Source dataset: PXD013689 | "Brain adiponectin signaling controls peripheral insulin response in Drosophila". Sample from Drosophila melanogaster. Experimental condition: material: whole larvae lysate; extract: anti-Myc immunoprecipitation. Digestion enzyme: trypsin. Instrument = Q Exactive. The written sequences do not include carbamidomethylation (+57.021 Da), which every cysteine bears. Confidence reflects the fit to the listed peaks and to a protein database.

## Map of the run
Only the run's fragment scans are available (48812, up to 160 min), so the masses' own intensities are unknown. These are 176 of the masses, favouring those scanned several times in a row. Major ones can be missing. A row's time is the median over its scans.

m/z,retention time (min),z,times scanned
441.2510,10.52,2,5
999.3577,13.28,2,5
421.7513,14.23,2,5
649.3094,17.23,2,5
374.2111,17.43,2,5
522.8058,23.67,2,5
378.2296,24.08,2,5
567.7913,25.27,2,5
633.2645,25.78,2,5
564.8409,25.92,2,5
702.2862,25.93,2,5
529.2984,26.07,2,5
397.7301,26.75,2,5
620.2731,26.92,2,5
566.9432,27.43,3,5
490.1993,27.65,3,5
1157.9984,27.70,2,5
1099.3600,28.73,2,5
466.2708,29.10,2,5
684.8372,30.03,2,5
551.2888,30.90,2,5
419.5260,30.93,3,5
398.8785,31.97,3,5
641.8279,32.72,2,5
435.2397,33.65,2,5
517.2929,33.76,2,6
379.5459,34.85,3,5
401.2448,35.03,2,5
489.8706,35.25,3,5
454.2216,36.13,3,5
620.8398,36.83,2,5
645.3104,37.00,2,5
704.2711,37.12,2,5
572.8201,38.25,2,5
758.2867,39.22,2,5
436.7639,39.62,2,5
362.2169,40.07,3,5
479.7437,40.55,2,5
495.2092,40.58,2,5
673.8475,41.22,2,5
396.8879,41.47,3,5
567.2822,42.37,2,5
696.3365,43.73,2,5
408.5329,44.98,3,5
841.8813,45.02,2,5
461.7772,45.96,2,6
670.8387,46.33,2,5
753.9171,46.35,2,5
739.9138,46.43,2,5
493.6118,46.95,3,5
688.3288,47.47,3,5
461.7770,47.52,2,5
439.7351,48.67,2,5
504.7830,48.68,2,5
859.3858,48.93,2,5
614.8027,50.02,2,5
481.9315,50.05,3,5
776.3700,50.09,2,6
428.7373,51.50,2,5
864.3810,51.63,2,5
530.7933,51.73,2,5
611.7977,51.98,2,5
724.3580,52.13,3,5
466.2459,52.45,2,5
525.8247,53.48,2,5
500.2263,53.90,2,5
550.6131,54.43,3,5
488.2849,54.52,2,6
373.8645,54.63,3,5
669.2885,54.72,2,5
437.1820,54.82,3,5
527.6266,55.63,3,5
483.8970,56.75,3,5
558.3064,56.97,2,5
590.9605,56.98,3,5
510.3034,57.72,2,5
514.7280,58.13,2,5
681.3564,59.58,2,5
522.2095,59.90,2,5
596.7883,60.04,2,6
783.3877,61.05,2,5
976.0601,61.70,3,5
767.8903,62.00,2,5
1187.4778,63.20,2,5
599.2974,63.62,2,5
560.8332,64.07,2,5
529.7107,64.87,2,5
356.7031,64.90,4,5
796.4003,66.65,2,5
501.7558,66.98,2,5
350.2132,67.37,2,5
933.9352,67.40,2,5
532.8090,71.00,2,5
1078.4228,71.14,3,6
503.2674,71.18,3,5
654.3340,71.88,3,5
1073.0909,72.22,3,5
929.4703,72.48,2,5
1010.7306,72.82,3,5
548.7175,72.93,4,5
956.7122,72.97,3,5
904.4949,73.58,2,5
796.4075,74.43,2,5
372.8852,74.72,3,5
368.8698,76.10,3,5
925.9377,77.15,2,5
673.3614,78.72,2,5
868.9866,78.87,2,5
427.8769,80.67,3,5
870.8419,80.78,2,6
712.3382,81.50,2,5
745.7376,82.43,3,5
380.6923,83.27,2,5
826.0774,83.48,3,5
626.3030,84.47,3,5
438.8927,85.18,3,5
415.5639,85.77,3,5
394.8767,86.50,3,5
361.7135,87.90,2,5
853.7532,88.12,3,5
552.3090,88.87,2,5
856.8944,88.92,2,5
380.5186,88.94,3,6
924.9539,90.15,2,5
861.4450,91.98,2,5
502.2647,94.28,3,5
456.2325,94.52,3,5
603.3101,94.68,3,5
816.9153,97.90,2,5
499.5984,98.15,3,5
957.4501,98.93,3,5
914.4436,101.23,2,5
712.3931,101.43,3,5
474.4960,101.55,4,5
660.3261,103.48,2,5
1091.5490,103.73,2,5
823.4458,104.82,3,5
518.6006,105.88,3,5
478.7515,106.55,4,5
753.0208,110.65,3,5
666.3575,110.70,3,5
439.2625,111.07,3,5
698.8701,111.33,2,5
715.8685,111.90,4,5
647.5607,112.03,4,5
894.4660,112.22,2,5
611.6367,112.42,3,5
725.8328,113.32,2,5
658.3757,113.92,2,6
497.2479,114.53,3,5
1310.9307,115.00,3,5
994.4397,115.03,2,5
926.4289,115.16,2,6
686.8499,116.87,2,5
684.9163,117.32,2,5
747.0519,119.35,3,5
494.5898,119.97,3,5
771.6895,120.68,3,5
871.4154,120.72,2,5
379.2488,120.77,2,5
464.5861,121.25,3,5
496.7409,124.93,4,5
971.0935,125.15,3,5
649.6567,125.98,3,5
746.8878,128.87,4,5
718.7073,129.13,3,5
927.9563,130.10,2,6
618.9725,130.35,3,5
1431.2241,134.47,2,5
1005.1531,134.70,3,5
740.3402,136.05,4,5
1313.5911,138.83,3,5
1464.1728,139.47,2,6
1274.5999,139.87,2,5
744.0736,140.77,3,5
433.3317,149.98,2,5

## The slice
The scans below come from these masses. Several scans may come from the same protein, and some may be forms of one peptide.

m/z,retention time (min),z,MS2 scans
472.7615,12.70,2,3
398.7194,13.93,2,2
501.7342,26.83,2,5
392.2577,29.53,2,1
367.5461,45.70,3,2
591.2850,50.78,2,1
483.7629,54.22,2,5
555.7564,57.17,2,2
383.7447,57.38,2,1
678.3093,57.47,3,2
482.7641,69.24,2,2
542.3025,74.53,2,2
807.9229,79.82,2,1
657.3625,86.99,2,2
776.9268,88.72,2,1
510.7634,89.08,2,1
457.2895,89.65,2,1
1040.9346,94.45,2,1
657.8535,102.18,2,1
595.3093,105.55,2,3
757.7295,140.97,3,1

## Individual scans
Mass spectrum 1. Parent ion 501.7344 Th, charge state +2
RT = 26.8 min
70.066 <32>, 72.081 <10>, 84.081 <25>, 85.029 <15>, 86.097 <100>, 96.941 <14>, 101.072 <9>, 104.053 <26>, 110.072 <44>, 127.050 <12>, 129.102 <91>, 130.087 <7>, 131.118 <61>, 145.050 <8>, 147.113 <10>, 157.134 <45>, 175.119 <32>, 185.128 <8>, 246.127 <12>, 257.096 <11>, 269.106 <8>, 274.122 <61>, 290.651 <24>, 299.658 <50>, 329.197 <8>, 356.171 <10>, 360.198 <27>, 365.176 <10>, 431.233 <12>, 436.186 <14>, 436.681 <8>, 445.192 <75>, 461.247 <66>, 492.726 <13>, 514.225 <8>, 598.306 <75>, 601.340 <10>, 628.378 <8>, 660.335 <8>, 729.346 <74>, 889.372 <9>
Ranked matches:
1. LCMHTANR | 0.99
Source protein: acetyl-CoA C-acyltransferase (Mtpbeta, O77466)
Explained peaks: 86.097 [imm L/I]; 104.053 [imm M]; 110.072 [imm H]; 175.119 [y1]; 246.127 [a2]; 269.106 [int MH]; 274.122 [b2]; 290.651 [y5-H2O(2+)]; 299.658 [y5(2+)]; 356.171 [y6-H2O(2+)]; 360.198 [y3]; 365.176 [y6(2+)]; 436.186 [y7-H2O(2+)]; 436.681 [y7-NH3(2+)]; 445.192 [y7(2+)]; 461.247 [y4]; 492.726 [prec-H2O(2+)]; 598.306 [y5]; 729.346 [y6]; 889.372 [y7]

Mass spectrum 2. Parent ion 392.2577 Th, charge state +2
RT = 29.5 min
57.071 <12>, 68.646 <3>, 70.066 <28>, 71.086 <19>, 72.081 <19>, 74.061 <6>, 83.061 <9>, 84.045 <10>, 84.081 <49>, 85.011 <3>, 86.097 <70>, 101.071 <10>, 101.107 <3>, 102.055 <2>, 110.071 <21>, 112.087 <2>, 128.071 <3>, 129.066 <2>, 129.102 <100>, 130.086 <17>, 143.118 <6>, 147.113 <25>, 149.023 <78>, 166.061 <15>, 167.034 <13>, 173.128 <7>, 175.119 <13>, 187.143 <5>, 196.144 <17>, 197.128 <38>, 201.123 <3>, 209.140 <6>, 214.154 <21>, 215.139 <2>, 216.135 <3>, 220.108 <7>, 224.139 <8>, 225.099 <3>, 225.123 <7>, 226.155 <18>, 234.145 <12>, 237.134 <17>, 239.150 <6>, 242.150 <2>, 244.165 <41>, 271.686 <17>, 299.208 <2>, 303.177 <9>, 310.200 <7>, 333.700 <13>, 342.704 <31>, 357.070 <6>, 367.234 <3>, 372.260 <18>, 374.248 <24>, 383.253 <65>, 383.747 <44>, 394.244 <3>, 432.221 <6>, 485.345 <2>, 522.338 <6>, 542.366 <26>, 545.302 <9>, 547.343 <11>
Ranked matches:
1. QLGLKPK | 0.99
Source protein: acetyl-CoA C-acyltransferase (Mtpbeta, O77466)
Explained peaks: 70.066 [imm P]; 84.045 [imm Q-NH3]; 84.081 [imm K-NH3]; 86.097 [imm L/I]; 101.071 [a1]; 101.107 [imm K]; 129.102 [y1-H2O]; 130.086 [y1-NH3]; 147.113 [y1]; 214.154 [a2]; 224.139 [b2-H2O]; 225.123 [b2-NH3]; 226.155 [y2-H2O]; 242.150 [b2]; 244.165 [y2]; 271.686 [y5(2+)]; 299.208 [int GLK]; 310.200 [b6-H2O(2+)]; 372.260 [y3]; 383.253 [prec-H2O(2+)]; 383.747 [prec-NH3(2+)]; 394.244 [b4-H2O]; 485.345 [y4]; 522.338 [b5-H2O]; 542.366 [y5]

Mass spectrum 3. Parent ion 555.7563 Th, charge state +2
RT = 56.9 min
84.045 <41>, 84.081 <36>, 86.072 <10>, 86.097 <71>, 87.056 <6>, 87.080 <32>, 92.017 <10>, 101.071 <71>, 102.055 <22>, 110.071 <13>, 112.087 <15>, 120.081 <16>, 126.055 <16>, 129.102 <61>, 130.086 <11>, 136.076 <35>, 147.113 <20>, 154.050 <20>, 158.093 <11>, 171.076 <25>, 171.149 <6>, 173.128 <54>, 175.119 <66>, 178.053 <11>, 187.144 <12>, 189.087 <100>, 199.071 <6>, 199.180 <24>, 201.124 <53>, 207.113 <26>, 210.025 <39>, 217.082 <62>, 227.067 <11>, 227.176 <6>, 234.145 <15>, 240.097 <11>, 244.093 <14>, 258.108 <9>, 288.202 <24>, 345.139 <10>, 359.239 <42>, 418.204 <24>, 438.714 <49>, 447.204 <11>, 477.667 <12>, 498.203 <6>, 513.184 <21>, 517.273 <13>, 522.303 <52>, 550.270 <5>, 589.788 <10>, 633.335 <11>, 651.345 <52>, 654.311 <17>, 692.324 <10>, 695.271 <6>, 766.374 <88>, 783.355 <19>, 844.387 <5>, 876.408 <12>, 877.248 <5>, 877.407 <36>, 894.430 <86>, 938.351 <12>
Ranked matches:
1. SEQDEYALR | 0.99
Source protein: acetyl-CoA C-acyltransferase (Mtpbeta, O77466)
Explained peaks: 84.045 [imm E-H2O]; 86.097 [imm L/I]; 101.071 [imm Q]; 102.055 [imm E]; 112.087 [imm R-NH3]; 136.076 [imm Y]; 158.093 [y1-NH3]; 175.119 [y1]; 189.087 [a2]; 199.071 [b2-H2O]; 217.082 [b2]; 240.097 [int EQ-H2O]; 244.093 [int QD]; 258.108 [int EQ]; 288.202 [y2]; 345.139 [b3]; 359.239 [y3]; 438.714 [y7-H2O(2+)]; 522.303 [y4]; 633.335 [y5-H2O]; 651.345 [y5]; 766.374 [y6]; 877.407 [y7-NH3]; 894.430 [y7]

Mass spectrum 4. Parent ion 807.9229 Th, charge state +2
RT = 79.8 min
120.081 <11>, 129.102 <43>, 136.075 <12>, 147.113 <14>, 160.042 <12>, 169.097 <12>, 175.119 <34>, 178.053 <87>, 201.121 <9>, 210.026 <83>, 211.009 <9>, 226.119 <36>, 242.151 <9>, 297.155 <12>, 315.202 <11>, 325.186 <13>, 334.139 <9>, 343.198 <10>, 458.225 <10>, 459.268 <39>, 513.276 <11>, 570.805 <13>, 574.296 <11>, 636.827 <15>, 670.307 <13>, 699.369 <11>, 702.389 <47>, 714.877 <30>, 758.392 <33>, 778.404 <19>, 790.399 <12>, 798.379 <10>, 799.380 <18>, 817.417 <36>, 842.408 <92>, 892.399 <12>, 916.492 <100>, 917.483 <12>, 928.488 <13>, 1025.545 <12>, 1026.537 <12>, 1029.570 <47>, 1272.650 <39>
Ranked matches:
1. VSGVDQIVDKDNGIR | 0.99
Source protein: acetyl-CoA C-acyltransferase (Mtpbeta, O77466)
Explained peaks: 169.097 [b2-H2O]; 175.119 [y1]; 226.119 [b3-H2O]; 242.151 [int QI]; 315.202 [a4]; 325.186 [b4-H2O]; 343.198 [b4]; 458.225 [b5]; 459.268 [y4]; 570.805 [y10-NH3(2+)]; 574.296 [y5]; 636.827 [y11(2+)]; 699.369 [b7]; 702.389 [y6]; 714.877 [y13(2+)]; 758.392 [y14(2+)]; 817.417 [y7]; 916.492 [y8]; 1029.570 [y9]; 1272.650 [y11]

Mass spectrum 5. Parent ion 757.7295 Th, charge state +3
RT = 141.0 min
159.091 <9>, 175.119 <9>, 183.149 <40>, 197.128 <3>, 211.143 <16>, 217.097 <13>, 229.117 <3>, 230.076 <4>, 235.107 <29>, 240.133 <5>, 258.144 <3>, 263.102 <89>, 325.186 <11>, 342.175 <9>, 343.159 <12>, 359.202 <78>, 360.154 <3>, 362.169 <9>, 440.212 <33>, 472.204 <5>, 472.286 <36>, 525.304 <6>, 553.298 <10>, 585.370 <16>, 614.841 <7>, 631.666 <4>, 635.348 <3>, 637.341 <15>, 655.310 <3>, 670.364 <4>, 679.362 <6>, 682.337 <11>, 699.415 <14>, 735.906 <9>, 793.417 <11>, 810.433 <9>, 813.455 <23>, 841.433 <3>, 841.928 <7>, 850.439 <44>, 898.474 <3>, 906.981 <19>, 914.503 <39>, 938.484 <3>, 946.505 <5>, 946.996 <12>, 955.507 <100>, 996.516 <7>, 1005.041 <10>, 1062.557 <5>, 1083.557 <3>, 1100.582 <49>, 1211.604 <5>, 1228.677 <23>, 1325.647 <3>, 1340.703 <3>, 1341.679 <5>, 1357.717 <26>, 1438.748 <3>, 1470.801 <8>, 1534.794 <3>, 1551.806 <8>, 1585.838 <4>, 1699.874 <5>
Ranked matches:
1. FDVPINDIEKWTNNLLPSR | 0.99
Source protein: Small ribosomal subunit protein uS8A (RpS15Aa, P48149)
Explained peaks: 159.091 [imm W]; 175.119 [y1]; 183.149 [int PI-CO]; 197.128 [int VP]; 211.143 [int PI]; 229.117 [int DI]; 230.076 [int ND]; 235.107 [a2]; 240.133 [int EK-H2O]; 258.144 [int EK]; 263.102 [b2]; 325.186 [int PIN]; 342.175 [y3-NH3]; 343.159 [int IND]; 359.202 [y3]; 362.169 [b3]; 440.212 [int PIND]; 472.204 [int NDIE]; 472.286 [y4]; 553.298 [int PINDI]; 585.370 [y5]; 614.841 [y10(2+)]; 637.341 [y16(3+)]; 670.364 [y11-H2O(2+)]; 679.362 [y11(2+)]; 682.337 [int PINDIE]; 699.415 [y6]; 735.906 [y12(2+)]; 793.417 [y13(2+)]; 813.455 [y7]; 841.433 [y14-H2O(2+)]; 841.928 [y14-NH3(2+)]; 850.439 [y14(2+)]; 898.474 [y15-NH3(2+)]; 906.981 [y15(2+)]; 914.503 [y8]; 946.505 [y16-H2O(2+)]; 946.996 [y16-NH3(2+)]; 955.507 [y16(2+)]; 996.516 [b17-H2O(2+)]; 1005.041 [y17(2+)]; 1062.557 [y18(2+)]; 1083.557 [y9-NH3]; 1100.582 [y9]; 1228.677 [y10]; 1340.703 [y11-NH3]; 1357.717 [y11]; 1470.801 [y12]; 1585.838 [y13]; 1699.874 [y14]

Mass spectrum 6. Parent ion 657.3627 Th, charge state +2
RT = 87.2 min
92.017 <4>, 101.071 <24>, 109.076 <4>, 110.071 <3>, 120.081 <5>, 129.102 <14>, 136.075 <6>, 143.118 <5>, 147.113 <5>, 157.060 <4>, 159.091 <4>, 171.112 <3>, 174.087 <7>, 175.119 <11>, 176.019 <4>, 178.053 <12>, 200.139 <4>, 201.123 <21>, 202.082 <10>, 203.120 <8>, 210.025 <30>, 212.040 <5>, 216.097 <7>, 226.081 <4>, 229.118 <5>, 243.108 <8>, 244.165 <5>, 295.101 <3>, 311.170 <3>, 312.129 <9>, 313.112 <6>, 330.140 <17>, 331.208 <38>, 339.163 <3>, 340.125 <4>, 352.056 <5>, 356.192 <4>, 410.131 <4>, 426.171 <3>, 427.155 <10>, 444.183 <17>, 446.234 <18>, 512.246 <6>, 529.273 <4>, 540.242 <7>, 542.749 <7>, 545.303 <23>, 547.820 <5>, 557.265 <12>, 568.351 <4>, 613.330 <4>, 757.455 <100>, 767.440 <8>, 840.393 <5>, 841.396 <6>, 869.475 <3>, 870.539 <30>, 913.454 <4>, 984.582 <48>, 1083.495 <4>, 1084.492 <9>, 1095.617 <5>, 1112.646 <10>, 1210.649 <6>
Ranked matches:
1. NSQNIVLVDGVR | 0.99
Source protein: acetyl-CoA C-acyltransferase (Mtpbeta, O77466)
Explained peaks: 101.071 [imm Q]; 174.087 [a2]; 175.119 [y1]; 202.082 [b2]; 216.097 [int SQ]; 243.108 [int QN]; 312.129 [b3-H2O]; 313.112 [b3-NH3]; 330.140 [b3]; 331.208 [y3]; 356.192 [int QNI]; 426.171 [b4-H2O]; 427.155 [b4-NH3]; 444.183 [b4]; 446.234 [y4]; 529.273 [a5]; 540.242 [b5-NH3]; 545.303 [y5]; 547.820 [y10-H2O(2+)]; 557.265 [b5]; 757.455 [y7]; 870.539 [y8]; 984.582 [y9]; 1095.617 [y10-NH3]; 1112.646 [y10]

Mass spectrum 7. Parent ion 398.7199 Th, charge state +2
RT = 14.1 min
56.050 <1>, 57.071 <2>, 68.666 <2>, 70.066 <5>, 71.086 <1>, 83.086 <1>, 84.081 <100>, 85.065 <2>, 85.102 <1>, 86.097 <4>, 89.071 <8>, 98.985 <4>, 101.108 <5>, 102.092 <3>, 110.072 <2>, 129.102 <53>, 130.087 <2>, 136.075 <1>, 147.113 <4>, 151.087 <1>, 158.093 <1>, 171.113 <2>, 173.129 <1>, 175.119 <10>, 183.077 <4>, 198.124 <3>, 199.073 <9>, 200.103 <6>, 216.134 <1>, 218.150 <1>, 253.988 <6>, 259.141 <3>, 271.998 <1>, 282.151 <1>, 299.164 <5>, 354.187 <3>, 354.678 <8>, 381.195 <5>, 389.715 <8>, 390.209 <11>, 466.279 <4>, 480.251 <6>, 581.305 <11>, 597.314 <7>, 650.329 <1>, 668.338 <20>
Ranked matches:
1. KSTGFTR | 0.98
Source protein: LD45195p (Non2, Q9VZY0)
Explained peaks: 84.081 [imm K-NH3]; 101.108 [a1]; 158.093 [y1-NH3]; 175.119 [y1]; 198.124 [b2-H2O]; 216.134 [b2]; 259.141 [y2-NH3]; 282.151 [y5-H2O(2+)]; 389.715 [prec-H2O(2+)]; 390.209 [prec-NH3(2+)]; 480.251 [y4]; 581.305 [y5]; 650.329 [y6-H2O]; 668.338 [y6]

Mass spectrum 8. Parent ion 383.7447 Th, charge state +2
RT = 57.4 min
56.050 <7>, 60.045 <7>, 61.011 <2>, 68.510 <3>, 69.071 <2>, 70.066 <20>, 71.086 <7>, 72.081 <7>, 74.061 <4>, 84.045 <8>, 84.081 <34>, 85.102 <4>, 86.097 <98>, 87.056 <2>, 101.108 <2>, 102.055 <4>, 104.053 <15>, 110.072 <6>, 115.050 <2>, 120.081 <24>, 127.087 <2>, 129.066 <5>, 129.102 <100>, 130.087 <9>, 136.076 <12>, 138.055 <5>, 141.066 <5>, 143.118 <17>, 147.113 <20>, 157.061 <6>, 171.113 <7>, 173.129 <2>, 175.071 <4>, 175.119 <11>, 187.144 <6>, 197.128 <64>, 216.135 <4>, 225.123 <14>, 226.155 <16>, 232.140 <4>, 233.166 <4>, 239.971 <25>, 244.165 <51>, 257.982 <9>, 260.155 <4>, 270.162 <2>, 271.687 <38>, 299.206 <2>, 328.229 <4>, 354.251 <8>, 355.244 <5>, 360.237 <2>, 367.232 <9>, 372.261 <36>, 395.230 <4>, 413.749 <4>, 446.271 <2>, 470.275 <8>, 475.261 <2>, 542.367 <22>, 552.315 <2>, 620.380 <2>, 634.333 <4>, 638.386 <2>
Against scan 2, this peptide measures about 17.03 Da lighter. Recurring here: that scan's y1, y2, y3, y5 and y5(2+). Moved by the same mass: scan 2's b2 to 225.123.
Ranked matches:
1. [Gln->pyro-Glu]-QLGLKPK | 0.99
Source protein: acetyl-CoA C-acyltransferase (Mtpbeta, O77466)
Explained peaks: 70.066 [imm P]; 84.045 [a1]; 84.081 [imm K-NH3]; 86.097 [imm L/I]; 101.108 [imm K]; 129.102 [y1-H2O]; 130.087 [y1-NH3]; 143.118 [int LG-CO]; 147.113 [y1]; 171.113 [int LG]; 197.128 [a2]; 225.123 [b2]; 226.155 [y2-H2O]; 244.165 [y2]; 271.687 [y5(2+)]; 299.206 [int GLK]; 328.229 [y6(2+)]; 354.251 [y3-H2O]; 367.232 [a4]; 372.261 [y3]; 395.230 [b4]; 542.367 [y5]; 620.380 [b6]

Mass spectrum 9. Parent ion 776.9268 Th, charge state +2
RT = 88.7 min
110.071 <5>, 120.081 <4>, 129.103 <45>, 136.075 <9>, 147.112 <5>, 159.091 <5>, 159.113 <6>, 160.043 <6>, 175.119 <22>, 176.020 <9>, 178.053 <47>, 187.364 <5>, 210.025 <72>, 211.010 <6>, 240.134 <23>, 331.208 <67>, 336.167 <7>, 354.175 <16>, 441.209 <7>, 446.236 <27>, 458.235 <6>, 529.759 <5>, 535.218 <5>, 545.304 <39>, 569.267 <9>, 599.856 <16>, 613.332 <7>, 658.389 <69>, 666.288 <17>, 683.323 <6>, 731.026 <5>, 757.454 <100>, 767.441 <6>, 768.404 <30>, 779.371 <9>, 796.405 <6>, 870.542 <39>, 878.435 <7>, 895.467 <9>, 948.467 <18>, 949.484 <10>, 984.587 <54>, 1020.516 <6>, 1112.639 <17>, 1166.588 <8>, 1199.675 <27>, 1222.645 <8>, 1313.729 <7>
Relative to scan 6, the neutral mass is about 239.13 Da heavier. Shared peaks include that scan's y1, y3, y4, y5, y7, y8, y9 and y10. Shifted by that mass: scan 6's b2 to 441.209 (b4 here), b3 to 569.267 (b5 here), b4 to 683.323 (b6 here), b5 to 796.405 (b7 here).
Ranked matches:
1. [Gln->pyro-Glu]-QKNSQNIVLVDGVR | 0.99
Source protein: acetyl-CoA C-acyltransferase (Mtpbeta, O77466)
Explained peaks: 175.119 [y1]; 240.134 [b2]; 331.208 [y3]; 336.167 [b3-H2O]; 354.175 [b3]; 441.209 [b4]; 446.236 [y4]; 458.235 [int KNSQ]; 545.304 [y5]; 569.267 [b5]; 658.389 [y6]; 666.288 [b6-NH3]; 683.323 [b6]; 757.454 [y7]; 768.404 [prec-NH3(2+)]; 779.371 [b7-NH3]; 796.405 [b7]; 870.542 [y8]; 878.435 [b8-NH3]; 895.467 [b8]; 984.587 [y9]; 1112.639 [y10]; 1199.675 [y11]; 1222.645 [b11]; 1313.729 [y12]

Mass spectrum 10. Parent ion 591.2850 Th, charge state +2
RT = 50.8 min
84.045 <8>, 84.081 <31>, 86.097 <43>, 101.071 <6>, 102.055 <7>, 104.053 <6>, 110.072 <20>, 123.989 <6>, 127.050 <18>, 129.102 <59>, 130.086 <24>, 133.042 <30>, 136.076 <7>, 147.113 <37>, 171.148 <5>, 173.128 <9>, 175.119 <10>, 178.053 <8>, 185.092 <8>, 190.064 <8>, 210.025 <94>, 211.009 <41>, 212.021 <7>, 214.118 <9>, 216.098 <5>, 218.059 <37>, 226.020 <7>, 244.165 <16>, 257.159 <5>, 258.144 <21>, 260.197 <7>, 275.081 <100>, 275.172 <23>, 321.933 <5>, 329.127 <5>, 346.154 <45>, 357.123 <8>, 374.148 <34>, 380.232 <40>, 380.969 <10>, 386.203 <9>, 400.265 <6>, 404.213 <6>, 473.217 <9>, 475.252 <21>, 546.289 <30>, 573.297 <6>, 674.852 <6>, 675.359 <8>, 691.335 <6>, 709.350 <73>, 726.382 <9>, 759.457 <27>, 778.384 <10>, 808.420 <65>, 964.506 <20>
Ranked matches:
1. CGGVVYAAEQK | 0.99
Source protein: Muscle LIM protein Mlp84B (Mlp84B, Q24400)
Explained peaks: 84.045 [imm E-H2O]; 84.081 [imm K-NH3]; 101.071 [imm Q]; 102.055 [imm E]; 129.102 [y1-H2O]; 130.086 [y1-NH3]; 133.042 [a1]; 136.076 [imm Y]; 147.113 [y1]; 190.064 [a2]; 214.118 [int GGV]; 218.059 [b2]; 257.159 [y2-H2O]; 258.144 [y2-NH3]; 275.081 [b3]; 275.172 [y2]; 346.154 [a4]; 374.148 [b4]; 386.203 [y3-H2O]; 404.213 [y3]; 473.217 [b5]; 475.252 [y4]; 546.289 [y5]; 691.335 [y6-H2O]; 709.350 [y6]; 808.420 [y7]; 964.506 [y9]

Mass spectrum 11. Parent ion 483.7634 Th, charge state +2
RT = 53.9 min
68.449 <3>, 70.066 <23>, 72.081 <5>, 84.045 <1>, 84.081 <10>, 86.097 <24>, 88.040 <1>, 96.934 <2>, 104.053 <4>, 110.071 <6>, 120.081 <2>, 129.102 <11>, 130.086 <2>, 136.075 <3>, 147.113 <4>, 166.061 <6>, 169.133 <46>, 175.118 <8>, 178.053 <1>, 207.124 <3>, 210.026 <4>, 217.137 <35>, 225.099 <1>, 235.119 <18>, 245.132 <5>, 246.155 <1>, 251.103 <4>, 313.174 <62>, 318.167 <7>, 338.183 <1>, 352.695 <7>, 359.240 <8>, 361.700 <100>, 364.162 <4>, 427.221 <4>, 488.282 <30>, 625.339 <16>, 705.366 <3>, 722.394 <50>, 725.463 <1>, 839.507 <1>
Ranked matches:
1. LMPHELAR | 0.99
Source protein: acetyl-CoA C-acyltransferase (Mtpbeta, O77466)
Explained peaks: 70.066 [imm P]; 84.045 [imm E-H2O]; 86.097 [imm L/I]; 104.053 [imm M]; 110.071 [imm H]; 175.118 [y1]; 207.124 [int PH-CO]; 217.137 [a2]; 235.119 [int PH]; 245.132 [b2]; 246.155 [y2]; 313.174 [y5(2+)]; 352.695 [y6-H2O(2+)]; 359.240 [y3]; 361.700 [y6(2+)]; 364.162 [int PHE]; 427.221 [y7(2+)]; 488.282 [y4]; 625.339 [y5]; 705.366 [y6-NH3]; 722.394 [y6]

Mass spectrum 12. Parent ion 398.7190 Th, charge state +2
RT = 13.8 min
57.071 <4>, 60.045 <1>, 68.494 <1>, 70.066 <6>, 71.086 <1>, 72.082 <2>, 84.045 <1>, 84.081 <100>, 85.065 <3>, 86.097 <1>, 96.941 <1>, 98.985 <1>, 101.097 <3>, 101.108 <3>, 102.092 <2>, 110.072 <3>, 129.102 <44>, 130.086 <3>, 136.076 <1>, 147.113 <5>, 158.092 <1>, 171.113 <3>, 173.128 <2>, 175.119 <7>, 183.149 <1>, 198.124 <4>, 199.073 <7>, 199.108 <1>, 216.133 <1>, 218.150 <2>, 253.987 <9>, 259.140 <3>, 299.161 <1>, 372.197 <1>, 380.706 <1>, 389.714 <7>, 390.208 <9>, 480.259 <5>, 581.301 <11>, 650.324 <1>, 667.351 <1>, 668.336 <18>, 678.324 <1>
Same precursor as scan 7 and at about the same time. Recurring here: scan 7's b2, y1, y4, y5 and y6.
Ranked matches:
1. KSTGFTR | 0.99
Source protein: LD45195p (Non2, Q9VZY0)
Explained peaks: 60.045 [imm S]; 84.081 [imm K-NH3]; 101.108 [a1]; 158.092 [y1-NH3]; 175.119 [y1]; 198.124 [b2-H2O]; 199.108 [b2-NH3]; 216.133 [b2]; 259.140 [y2-NH3]; 389.714 [prec-H2O(2+)]; 390.208 [prec-NH3(2+)]; 480.259 [y4]; 581.301 [y5]; 650.324 [y6-H2O]; 668.336 [y6]

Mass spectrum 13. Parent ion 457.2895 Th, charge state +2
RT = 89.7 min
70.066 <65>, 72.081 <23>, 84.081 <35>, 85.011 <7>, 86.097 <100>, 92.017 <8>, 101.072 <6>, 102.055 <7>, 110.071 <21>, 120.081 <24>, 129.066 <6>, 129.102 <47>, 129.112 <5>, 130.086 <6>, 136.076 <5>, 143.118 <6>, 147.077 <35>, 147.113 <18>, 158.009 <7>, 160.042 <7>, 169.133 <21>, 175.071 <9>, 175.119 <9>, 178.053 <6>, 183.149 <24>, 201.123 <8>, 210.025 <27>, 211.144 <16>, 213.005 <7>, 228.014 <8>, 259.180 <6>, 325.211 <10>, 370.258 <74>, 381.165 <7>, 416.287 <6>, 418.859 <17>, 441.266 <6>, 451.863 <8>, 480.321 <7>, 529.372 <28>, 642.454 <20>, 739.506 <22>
Ranked matches:
1. SSPLLVGIK | 0.99
Source protein: glutamine--fructose-6-phosphate transaminase (isomerizing) (Gfat1, Q9Y093)
Explained peaks: 70.066 [imm P]; 72.081 [imm V]; 84.081 [imm K-NH3]; 86.097 [imm L/I]; 129.102 [y1-H2O]; 130.086 [y1-NH3]; 147.077 [a2]; 147.113 [y1]; 175.071 [b2]; 183.149 [int PL-CO]; 211.144 [int PL]; 370.258 [y7(2+)]; 416.287 [y4]; 480.321 [int PLLVG]; 529.372 [y5]; 642.454 [y6]; 739.506 [y7]

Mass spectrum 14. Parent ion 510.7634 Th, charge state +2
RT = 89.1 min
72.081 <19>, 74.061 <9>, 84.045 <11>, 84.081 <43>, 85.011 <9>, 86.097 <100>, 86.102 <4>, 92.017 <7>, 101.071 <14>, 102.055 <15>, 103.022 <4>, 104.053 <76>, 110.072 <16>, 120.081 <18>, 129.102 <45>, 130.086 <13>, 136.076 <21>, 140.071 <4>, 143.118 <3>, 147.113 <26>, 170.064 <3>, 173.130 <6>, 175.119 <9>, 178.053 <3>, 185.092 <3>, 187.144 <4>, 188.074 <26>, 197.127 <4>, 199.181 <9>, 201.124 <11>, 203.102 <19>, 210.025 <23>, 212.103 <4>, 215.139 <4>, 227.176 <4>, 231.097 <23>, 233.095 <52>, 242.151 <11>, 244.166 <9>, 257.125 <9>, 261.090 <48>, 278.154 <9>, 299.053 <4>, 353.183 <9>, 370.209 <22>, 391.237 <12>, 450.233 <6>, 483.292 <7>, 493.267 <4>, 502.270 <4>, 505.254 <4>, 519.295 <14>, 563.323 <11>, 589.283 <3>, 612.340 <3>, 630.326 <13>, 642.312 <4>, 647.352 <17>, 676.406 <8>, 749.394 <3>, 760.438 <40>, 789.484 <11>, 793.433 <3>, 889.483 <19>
Ranked matches:
1. MEIQQIMK | 0.99
Source protein: glutamine--fructose-6-phosphate transaminase (isomerizing) (Gfat1, Q9Y093)
Explained peaks: 84.045 [imm E-H2O]; 84.081 [imm K-NH3]; 86.097 [imm L/I]; 101.071 [imm Q]; 102.055 [imm E]; 104.053 [imm M]; 129.102 [y1-H2O]; 130.086 [y1-NH3]; 147.113 [y1]; 233.095 [a2]; 242.151 [int IQ]; 257.125 [int QQ]; 261.090 [b2]; 278.154 [y2]; 370.209 [int IQQ]; 391.237 [y3]; 483.292 [int IQQI]; 502.270 [y4-NH3]; 519.295 [y4]; 630.326 [y5-NH3]; 647.352 [y5]; 760.438 [y6]; 889.483 [y7]

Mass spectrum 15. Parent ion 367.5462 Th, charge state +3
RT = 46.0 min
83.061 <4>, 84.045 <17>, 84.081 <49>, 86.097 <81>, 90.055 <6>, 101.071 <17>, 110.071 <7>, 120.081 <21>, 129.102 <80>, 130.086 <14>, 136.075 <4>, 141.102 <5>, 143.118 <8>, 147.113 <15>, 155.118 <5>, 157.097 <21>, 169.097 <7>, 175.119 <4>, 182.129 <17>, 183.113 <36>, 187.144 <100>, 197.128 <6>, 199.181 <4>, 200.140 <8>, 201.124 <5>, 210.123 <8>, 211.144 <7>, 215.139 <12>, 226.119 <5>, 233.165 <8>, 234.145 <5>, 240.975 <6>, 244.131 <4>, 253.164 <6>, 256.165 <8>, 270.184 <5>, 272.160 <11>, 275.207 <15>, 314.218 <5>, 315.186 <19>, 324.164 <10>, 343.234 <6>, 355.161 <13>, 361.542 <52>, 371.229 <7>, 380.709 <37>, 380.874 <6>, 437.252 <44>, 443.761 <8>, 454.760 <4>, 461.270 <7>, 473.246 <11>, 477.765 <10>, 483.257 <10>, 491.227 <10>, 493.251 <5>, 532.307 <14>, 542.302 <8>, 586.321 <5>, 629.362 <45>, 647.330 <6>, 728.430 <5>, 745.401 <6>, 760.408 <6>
Ranked matches:
1. QVLLRPCSK | 0.99
Source protein: Small ribosomal subunit protein uS8A (RpS15Aa, P48149) (or a close relative)
Explained peaks: 84.045 [imm Q-NH3]; 84.081 [imm K-NH3]; 86.097 [imm L/I]; 101.071 [a1]; 129.102 [y1-H2O]; 130.086 [y1-NH3]; 147.113 [y1]; 200.140 [a2]; 210.123 [b2-H2O]; 234.145 [y2]; 324.164 [y5(2+)]; 361.542 [prec-H2O(3+)]; 380.709 [y6(2+)]; 437.252 [y7(2+)]; 477.765 [b8(2+)]; 491.227 [y4]; 647.330 [y5]; 760.408 [y6]
Probably co-isolated: TLGVVPAADKK (3+), giving 215.139 [b2]; 272.160 [b3]; 275.207 [y2]; 371.229 [b4]; 461.270 [y4]; 532.307 [y5]; 629.362 [y6]; 728.430 [y7]

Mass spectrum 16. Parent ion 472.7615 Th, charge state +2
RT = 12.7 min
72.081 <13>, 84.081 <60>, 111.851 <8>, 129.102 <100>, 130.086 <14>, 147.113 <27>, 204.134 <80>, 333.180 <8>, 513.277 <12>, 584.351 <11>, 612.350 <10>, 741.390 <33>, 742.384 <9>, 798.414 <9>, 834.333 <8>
Ranked matches:
1. VREQVEGK | 0.99
Source protein: LD45195p (Non2, Q9VZY0)
Explained peaks: 72.081 [imm V]; 84.081 [imm K-NH3]; 129.102 [y1-H2O]; 130.086 [y1-NH3]; 147.113 [y1]; 204.134 [y2]; 333.180 [y3]; 513.277 [b4]; 584.351 [a5]; 612.350 [b5]; 741.390 [b6]; 798.414 [b7]

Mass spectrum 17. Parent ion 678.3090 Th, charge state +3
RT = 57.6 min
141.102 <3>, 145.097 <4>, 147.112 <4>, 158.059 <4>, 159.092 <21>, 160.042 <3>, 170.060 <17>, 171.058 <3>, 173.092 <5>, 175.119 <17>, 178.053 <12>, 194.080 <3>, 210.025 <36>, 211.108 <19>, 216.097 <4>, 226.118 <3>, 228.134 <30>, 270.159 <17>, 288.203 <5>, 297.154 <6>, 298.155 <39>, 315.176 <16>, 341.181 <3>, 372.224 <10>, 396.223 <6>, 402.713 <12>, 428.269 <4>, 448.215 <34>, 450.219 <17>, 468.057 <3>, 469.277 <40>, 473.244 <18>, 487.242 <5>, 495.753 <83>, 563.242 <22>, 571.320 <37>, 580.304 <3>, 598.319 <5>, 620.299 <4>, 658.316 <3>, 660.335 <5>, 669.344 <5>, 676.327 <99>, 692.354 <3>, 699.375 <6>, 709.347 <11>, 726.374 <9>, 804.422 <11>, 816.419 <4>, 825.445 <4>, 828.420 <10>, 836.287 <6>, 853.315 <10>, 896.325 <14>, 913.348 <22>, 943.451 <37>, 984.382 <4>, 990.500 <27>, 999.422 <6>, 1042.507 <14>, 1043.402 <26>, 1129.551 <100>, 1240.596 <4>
Ranked matches: no reliable match

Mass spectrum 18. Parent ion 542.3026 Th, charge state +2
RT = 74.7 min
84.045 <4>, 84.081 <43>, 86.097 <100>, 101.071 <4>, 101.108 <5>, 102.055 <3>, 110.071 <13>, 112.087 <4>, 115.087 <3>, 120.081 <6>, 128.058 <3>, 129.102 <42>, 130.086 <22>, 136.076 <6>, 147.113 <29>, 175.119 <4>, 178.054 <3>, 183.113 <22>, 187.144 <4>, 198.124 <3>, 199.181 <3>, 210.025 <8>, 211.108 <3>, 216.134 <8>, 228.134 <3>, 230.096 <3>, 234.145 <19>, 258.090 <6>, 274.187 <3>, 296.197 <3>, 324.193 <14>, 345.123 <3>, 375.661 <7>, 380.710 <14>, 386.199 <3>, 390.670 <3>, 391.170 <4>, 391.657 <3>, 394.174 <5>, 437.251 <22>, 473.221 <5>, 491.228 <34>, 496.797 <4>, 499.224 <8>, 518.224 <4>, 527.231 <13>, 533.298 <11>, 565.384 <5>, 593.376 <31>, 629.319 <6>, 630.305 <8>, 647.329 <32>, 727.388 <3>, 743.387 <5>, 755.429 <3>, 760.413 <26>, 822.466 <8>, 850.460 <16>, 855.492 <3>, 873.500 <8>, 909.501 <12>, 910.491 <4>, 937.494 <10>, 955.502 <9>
Relative to scan 15, the neutral mass is about 17.03 Da lighter. Recurring here: that scan's y1, y2, y4, y5, y6, y6(2+) and y7(2+).
Ranked matches:
1. [Gln->pyro-Glu]-QVLLRPCSK | 0.99
Source protein: Small ribosomal subunit protein uS8A (RpS15Aa, P48149) (or a close relative)
Explained peaks: 84.045 [a1]; 84.081 [imm K-NH3]; 86.097 [imm L/I]; 101.071 [imm Q]; 101.108 [imm K]; 112.087 [imm R-NH3]; 129.102 [y1-H2O]; 130.086 [y1-NH3]; 147.113 [y1]; 183.113 [a2]; 211.108 [b2]; 216.134 [y2-H2O]; 230.096 [int PC-CO]; 234.145 [y2]; 258.090 [int PC]; 296.197 [a3]; 324.193 [b3]; 345.123 [int PCS]; 380.710 [y6(2+)]; 394.174 [y3]; 437.251 [y7(2+)]; 473.221 [y4-H2O]; 491.228 [y4]; 533.298 [prec-H2O(2+)]; 565.384 [a5]; 593.376 [b5]; 629.319 [y5-H2O]; 630.305 [y5-NH3]; 647.329 [y5]; 743.387 [y6-NH3]; 760.413 [y6]; 822.466 [a7]; 850.460 [b7]; 855.492 [y7-H2O]; 873.500 [y7]; 909.501 [a8]; 937.494 [b8]

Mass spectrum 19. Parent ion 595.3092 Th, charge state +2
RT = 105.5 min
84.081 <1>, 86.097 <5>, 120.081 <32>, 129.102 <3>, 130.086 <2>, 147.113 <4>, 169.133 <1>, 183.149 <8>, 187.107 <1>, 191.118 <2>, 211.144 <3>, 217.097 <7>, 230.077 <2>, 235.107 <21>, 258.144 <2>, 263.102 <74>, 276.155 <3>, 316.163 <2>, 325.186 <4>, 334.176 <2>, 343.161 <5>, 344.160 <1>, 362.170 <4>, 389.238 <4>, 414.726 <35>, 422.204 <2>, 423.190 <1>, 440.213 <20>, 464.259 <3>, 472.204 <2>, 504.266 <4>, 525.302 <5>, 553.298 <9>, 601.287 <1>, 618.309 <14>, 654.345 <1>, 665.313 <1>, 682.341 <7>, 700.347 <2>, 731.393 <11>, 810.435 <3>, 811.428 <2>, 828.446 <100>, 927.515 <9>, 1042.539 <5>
Compared with scan 5, this peptide measures about 1081.56 Da lighter. Shared peaks include scan 5's b2 and b3. Moved by the same mass: scan 5's y10 to 147.113 (y1 here), y11 to 276.155 (y2 here), y12 to 389.238 (y3 here), y13 to 504.266 (y4 here), y14 to 618.309 (y5 here).
Ranked matches:
1. FDVPINDIEK | 0.99
Source protein: Small ribosomal subunit protein uS8A (RpS15Aa, P48149)
Explained peaks: 84.081 [imm K-NH3]; 86.097 [imm L/I]; 120.081 [imm F]; 129.102 [y1-H2O]; 130.086 [y1-NH3]; 147.113 [y1]; 183.149 [int PI-CO]; 211.144 [int PI]; 230.077 [int ND]; 235.107 [a2]; 258.144 [y2-H2O]; 263.102 [b2]; 276.155 [y2]; 325.186 [int PIN]; 334.176 [a3]; 343.161 [int IND]; 344.160 [b3-H2O]; 362.170 [b3]; 389.238 [y3]; 414.726 [y7(2+)]; 440.213 [int PIND]; 464.259 [y8(2+)]; 472.204 [int NDIE]; 504.266 [y4]; 553.298 [int PINDI]; 601.287 [y5-NH3]; 618.309 [y5]; 682.341 [int PINDIE]; 731.393 [y6]; 810.435 [y7-H2O]; 828.446 [y7]; 927.515 [y8]; 1042.539 [y9]

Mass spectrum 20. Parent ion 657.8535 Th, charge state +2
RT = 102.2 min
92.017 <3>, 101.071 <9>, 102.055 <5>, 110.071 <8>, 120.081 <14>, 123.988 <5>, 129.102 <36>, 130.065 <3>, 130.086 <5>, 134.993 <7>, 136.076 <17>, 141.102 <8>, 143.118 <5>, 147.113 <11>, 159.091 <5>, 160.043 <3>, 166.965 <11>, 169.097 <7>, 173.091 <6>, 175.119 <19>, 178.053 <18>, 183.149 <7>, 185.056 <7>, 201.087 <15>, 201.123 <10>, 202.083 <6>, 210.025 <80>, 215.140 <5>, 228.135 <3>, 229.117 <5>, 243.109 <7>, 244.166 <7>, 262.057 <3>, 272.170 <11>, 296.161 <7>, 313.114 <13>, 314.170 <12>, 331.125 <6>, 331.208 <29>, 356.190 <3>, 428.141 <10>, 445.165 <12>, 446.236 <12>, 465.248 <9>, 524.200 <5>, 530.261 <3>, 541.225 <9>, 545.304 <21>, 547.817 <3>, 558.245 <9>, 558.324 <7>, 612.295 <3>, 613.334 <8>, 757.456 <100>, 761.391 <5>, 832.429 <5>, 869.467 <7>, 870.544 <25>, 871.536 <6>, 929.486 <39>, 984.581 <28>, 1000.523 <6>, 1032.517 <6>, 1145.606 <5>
Relative to scan 6, the neutral mass is about 0.98 Da heavier. Recurring here: that scan's y1, y3, y4, y5, y7, y8 and y9. Moved by the same mass: scan 6's b3 to 331.125, b4 to 445.165, b5 to 558.245.
Ranked matches:
1. N[Deamidated]SQNIVLVDGVR | 0.75
2. NSQ[Deamidated]NIVLVDGVR | 0.20
Localization is not certain.
Source protein: acetyl-CoA C-acyltransferase (Mtpbeta, O77466)
Explained peaks for the leading candidate: 101.071 [imm Q]; 175.119 [y1]; 185.056 [b2-H2O]; 313.114 [b3-H2O]; 331.125 [b3]; 331.208 [y3]; 356.190 [int QNI]; 428.141 [b4-NH3]; 445.165 [b4]; 446.236 [y4]; 541.225 [b5-NH3]; 545.304 [y5]; 547.817 [y10-H2O(2+)]; 558.245 [b5]; 757.456 [y7]; 869.467 [b8]; 870.544 [y8]; 984.581 [y9]

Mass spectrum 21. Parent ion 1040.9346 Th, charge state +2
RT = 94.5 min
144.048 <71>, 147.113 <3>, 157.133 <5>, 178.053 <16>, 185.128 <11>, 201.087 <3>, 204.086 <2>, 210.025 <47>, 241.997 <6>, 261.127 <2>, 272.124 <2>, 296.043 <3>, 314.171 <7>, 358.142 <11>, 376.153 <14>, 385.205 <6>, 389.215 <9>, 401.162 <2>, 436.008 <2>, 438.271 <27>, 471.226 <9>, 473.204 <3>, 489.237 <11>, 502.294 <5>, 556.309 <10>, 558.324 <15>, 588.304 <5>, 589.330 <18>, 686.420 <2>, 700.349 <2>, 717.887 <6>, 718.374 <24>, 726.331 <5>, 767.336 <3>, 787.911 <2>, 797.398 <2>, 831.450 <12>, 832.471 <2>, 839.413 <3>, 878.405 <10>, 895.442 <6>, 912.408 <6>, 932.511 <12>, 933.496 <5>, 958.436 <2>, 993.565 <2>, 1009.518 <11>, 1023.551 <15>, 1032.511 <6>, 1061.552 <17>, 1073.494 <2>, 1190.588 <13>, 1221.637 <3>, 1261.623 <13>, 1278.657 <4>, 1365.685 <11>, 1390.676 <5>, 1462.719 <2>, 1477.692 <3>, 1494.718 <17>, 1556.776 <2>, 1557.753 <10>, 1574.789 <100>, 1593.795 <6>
Ranked matches: unknown

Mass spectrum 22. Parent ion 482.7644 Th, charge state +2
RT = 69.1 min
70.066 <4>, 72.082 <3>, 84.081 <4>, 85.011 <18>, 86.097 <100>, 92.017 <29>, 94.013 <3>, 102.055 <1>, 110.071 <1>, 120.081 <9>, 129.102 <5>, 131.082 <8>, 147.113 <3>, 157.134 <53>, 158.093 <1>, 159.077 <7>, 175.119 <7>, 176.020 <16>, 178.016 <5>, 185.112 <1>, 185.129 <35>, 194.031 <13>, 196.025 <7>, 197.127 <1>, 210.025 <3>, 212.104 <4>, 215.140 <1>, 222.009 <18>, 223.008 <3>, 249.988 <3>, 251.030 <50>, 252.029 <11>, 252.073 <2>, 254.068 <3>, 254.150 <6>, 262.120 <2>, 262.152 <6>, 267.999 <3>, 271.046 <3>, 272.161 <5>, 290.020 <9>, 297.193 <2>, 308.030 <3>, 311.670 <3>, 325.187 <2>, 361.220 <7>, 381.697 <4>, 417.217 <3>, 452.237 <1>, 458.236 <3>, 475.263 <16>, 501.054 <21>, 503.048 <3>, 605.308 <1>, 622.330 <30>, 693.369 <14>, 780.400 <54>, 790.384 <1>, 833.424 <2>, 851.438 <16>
Ranked matches:
1. LASAFNVSR | 0.99
Source protein: acetyl-CoA C-acyltransferase (Mtpbeta, O77466)
Explained peaks: 72.082 [imm V]; 86.097 [imm L/I]; 120.081 [imm F]; 131.082 [int AS-CO]; 157.134 [a2]; 158.093 [y1-NH3]; 159.077 [int AS]; 175.119 [y1]; 185.129 [b2]; 254.150 [b3-H2O]; 262.120 [int FN]; 262.152 [y2]; 272.161 [b3]; 311.670 [y5(2+)]; 325.187 [b4-H2O]; 361.220 [y3]; 381.697 [y7-H2O(2+)]; 417.217 [y8-H2O(2+)]; 458.236 [y4-NH3]; 475.263 [y4]; 605.308 [y5-NH3]; 622.330 [y5]; 693.369 [y6]; 780.400 [y7]; 833.424 [y8-H2O]; 851.438 [y8]

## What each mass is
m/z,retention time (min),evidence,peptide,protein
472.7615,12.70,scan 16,VREQVEGK,Non2
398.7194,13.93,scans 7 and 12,KSTGFTR,Non2
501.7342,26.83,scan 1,LCMHTANR,Mtpbeta
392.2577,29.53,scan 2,QLGLKPK,Mtpbeta
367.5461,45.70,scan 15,QVLLRPCSK,RpS15Aa (or a close relative)
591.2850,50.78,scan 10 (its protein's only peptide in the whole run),CGGVVYAAEQK,Mlp84B (rests on one peptide)
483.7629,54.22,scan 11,LMPHELAR,Mtpbeta
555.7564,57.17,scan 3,SEQDEYALR,Mtpbeta
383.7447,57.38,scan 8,[Gln->pyro-Glu]-QLGLKPK,Mtpbeta
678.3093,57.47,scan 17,not assigned,-
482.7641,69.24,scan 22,LASAFNVSR,Mtpbeta
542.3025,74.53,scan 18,[Gln->pyro-Glu]-QVLLRPCSK,RpS15Aa (or a close relative)
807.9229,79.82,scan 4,VSGVDQIVDKDNGIR,Mtpbeta
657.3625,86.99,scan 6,NSQNIVLVDGVR,Mtpbeta
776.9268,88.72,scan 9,[Gln->pyro-Glu]-QKNSQNIVLVDGVR,Mtpbeta
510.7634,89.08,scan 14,MEIQQIMK,Gfat1
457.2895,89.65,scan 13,SSPLLVGIK,Gfat1
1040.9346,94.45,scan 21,not assigned,-
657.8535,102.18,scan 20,N[Deamidated]SQNIVLVDGVR (site uncertain),Mtpbeta
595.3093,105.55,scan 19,FDVPINDIEK,RpS15Aa
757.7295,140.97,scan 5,FDVPINDIEKWTNNLLPSR,RpS15Aa

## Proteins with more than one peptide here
- Scans 1, 2, 3, 4, 6, 8, 9, 11, 20 and 22: 8 peptides of acetyl-CoA C-acyltransferase (Mtpbeta, O77466). These scans cover residues 38-51, 64-71, 220-237, 259-273, 319-325 and 428-435 of its 469 residues.
- Scans 5, 15, 18 and 19: 3 peptides of Small ribosomal subunit protein uS8A (RpS15Aa, P48149). These scans cover residues 24-32 and 79-97 of its 130 residues. 1 of the peptides could also come from a close relative.
- Scans 7, 12 and 16: 2 peptides of LD45195p (Non2, Q9VZY0). These scans cover residues 30-37 and 164-170 of its 244 residues.
- Scans 13 and 14: 2 peptides of glutamine--fructose-6-phosphate transaminase (isomerizing) (Gfat1, Q9Y093). These scans cover residues 196-204 and 324-331 of its 694 residues.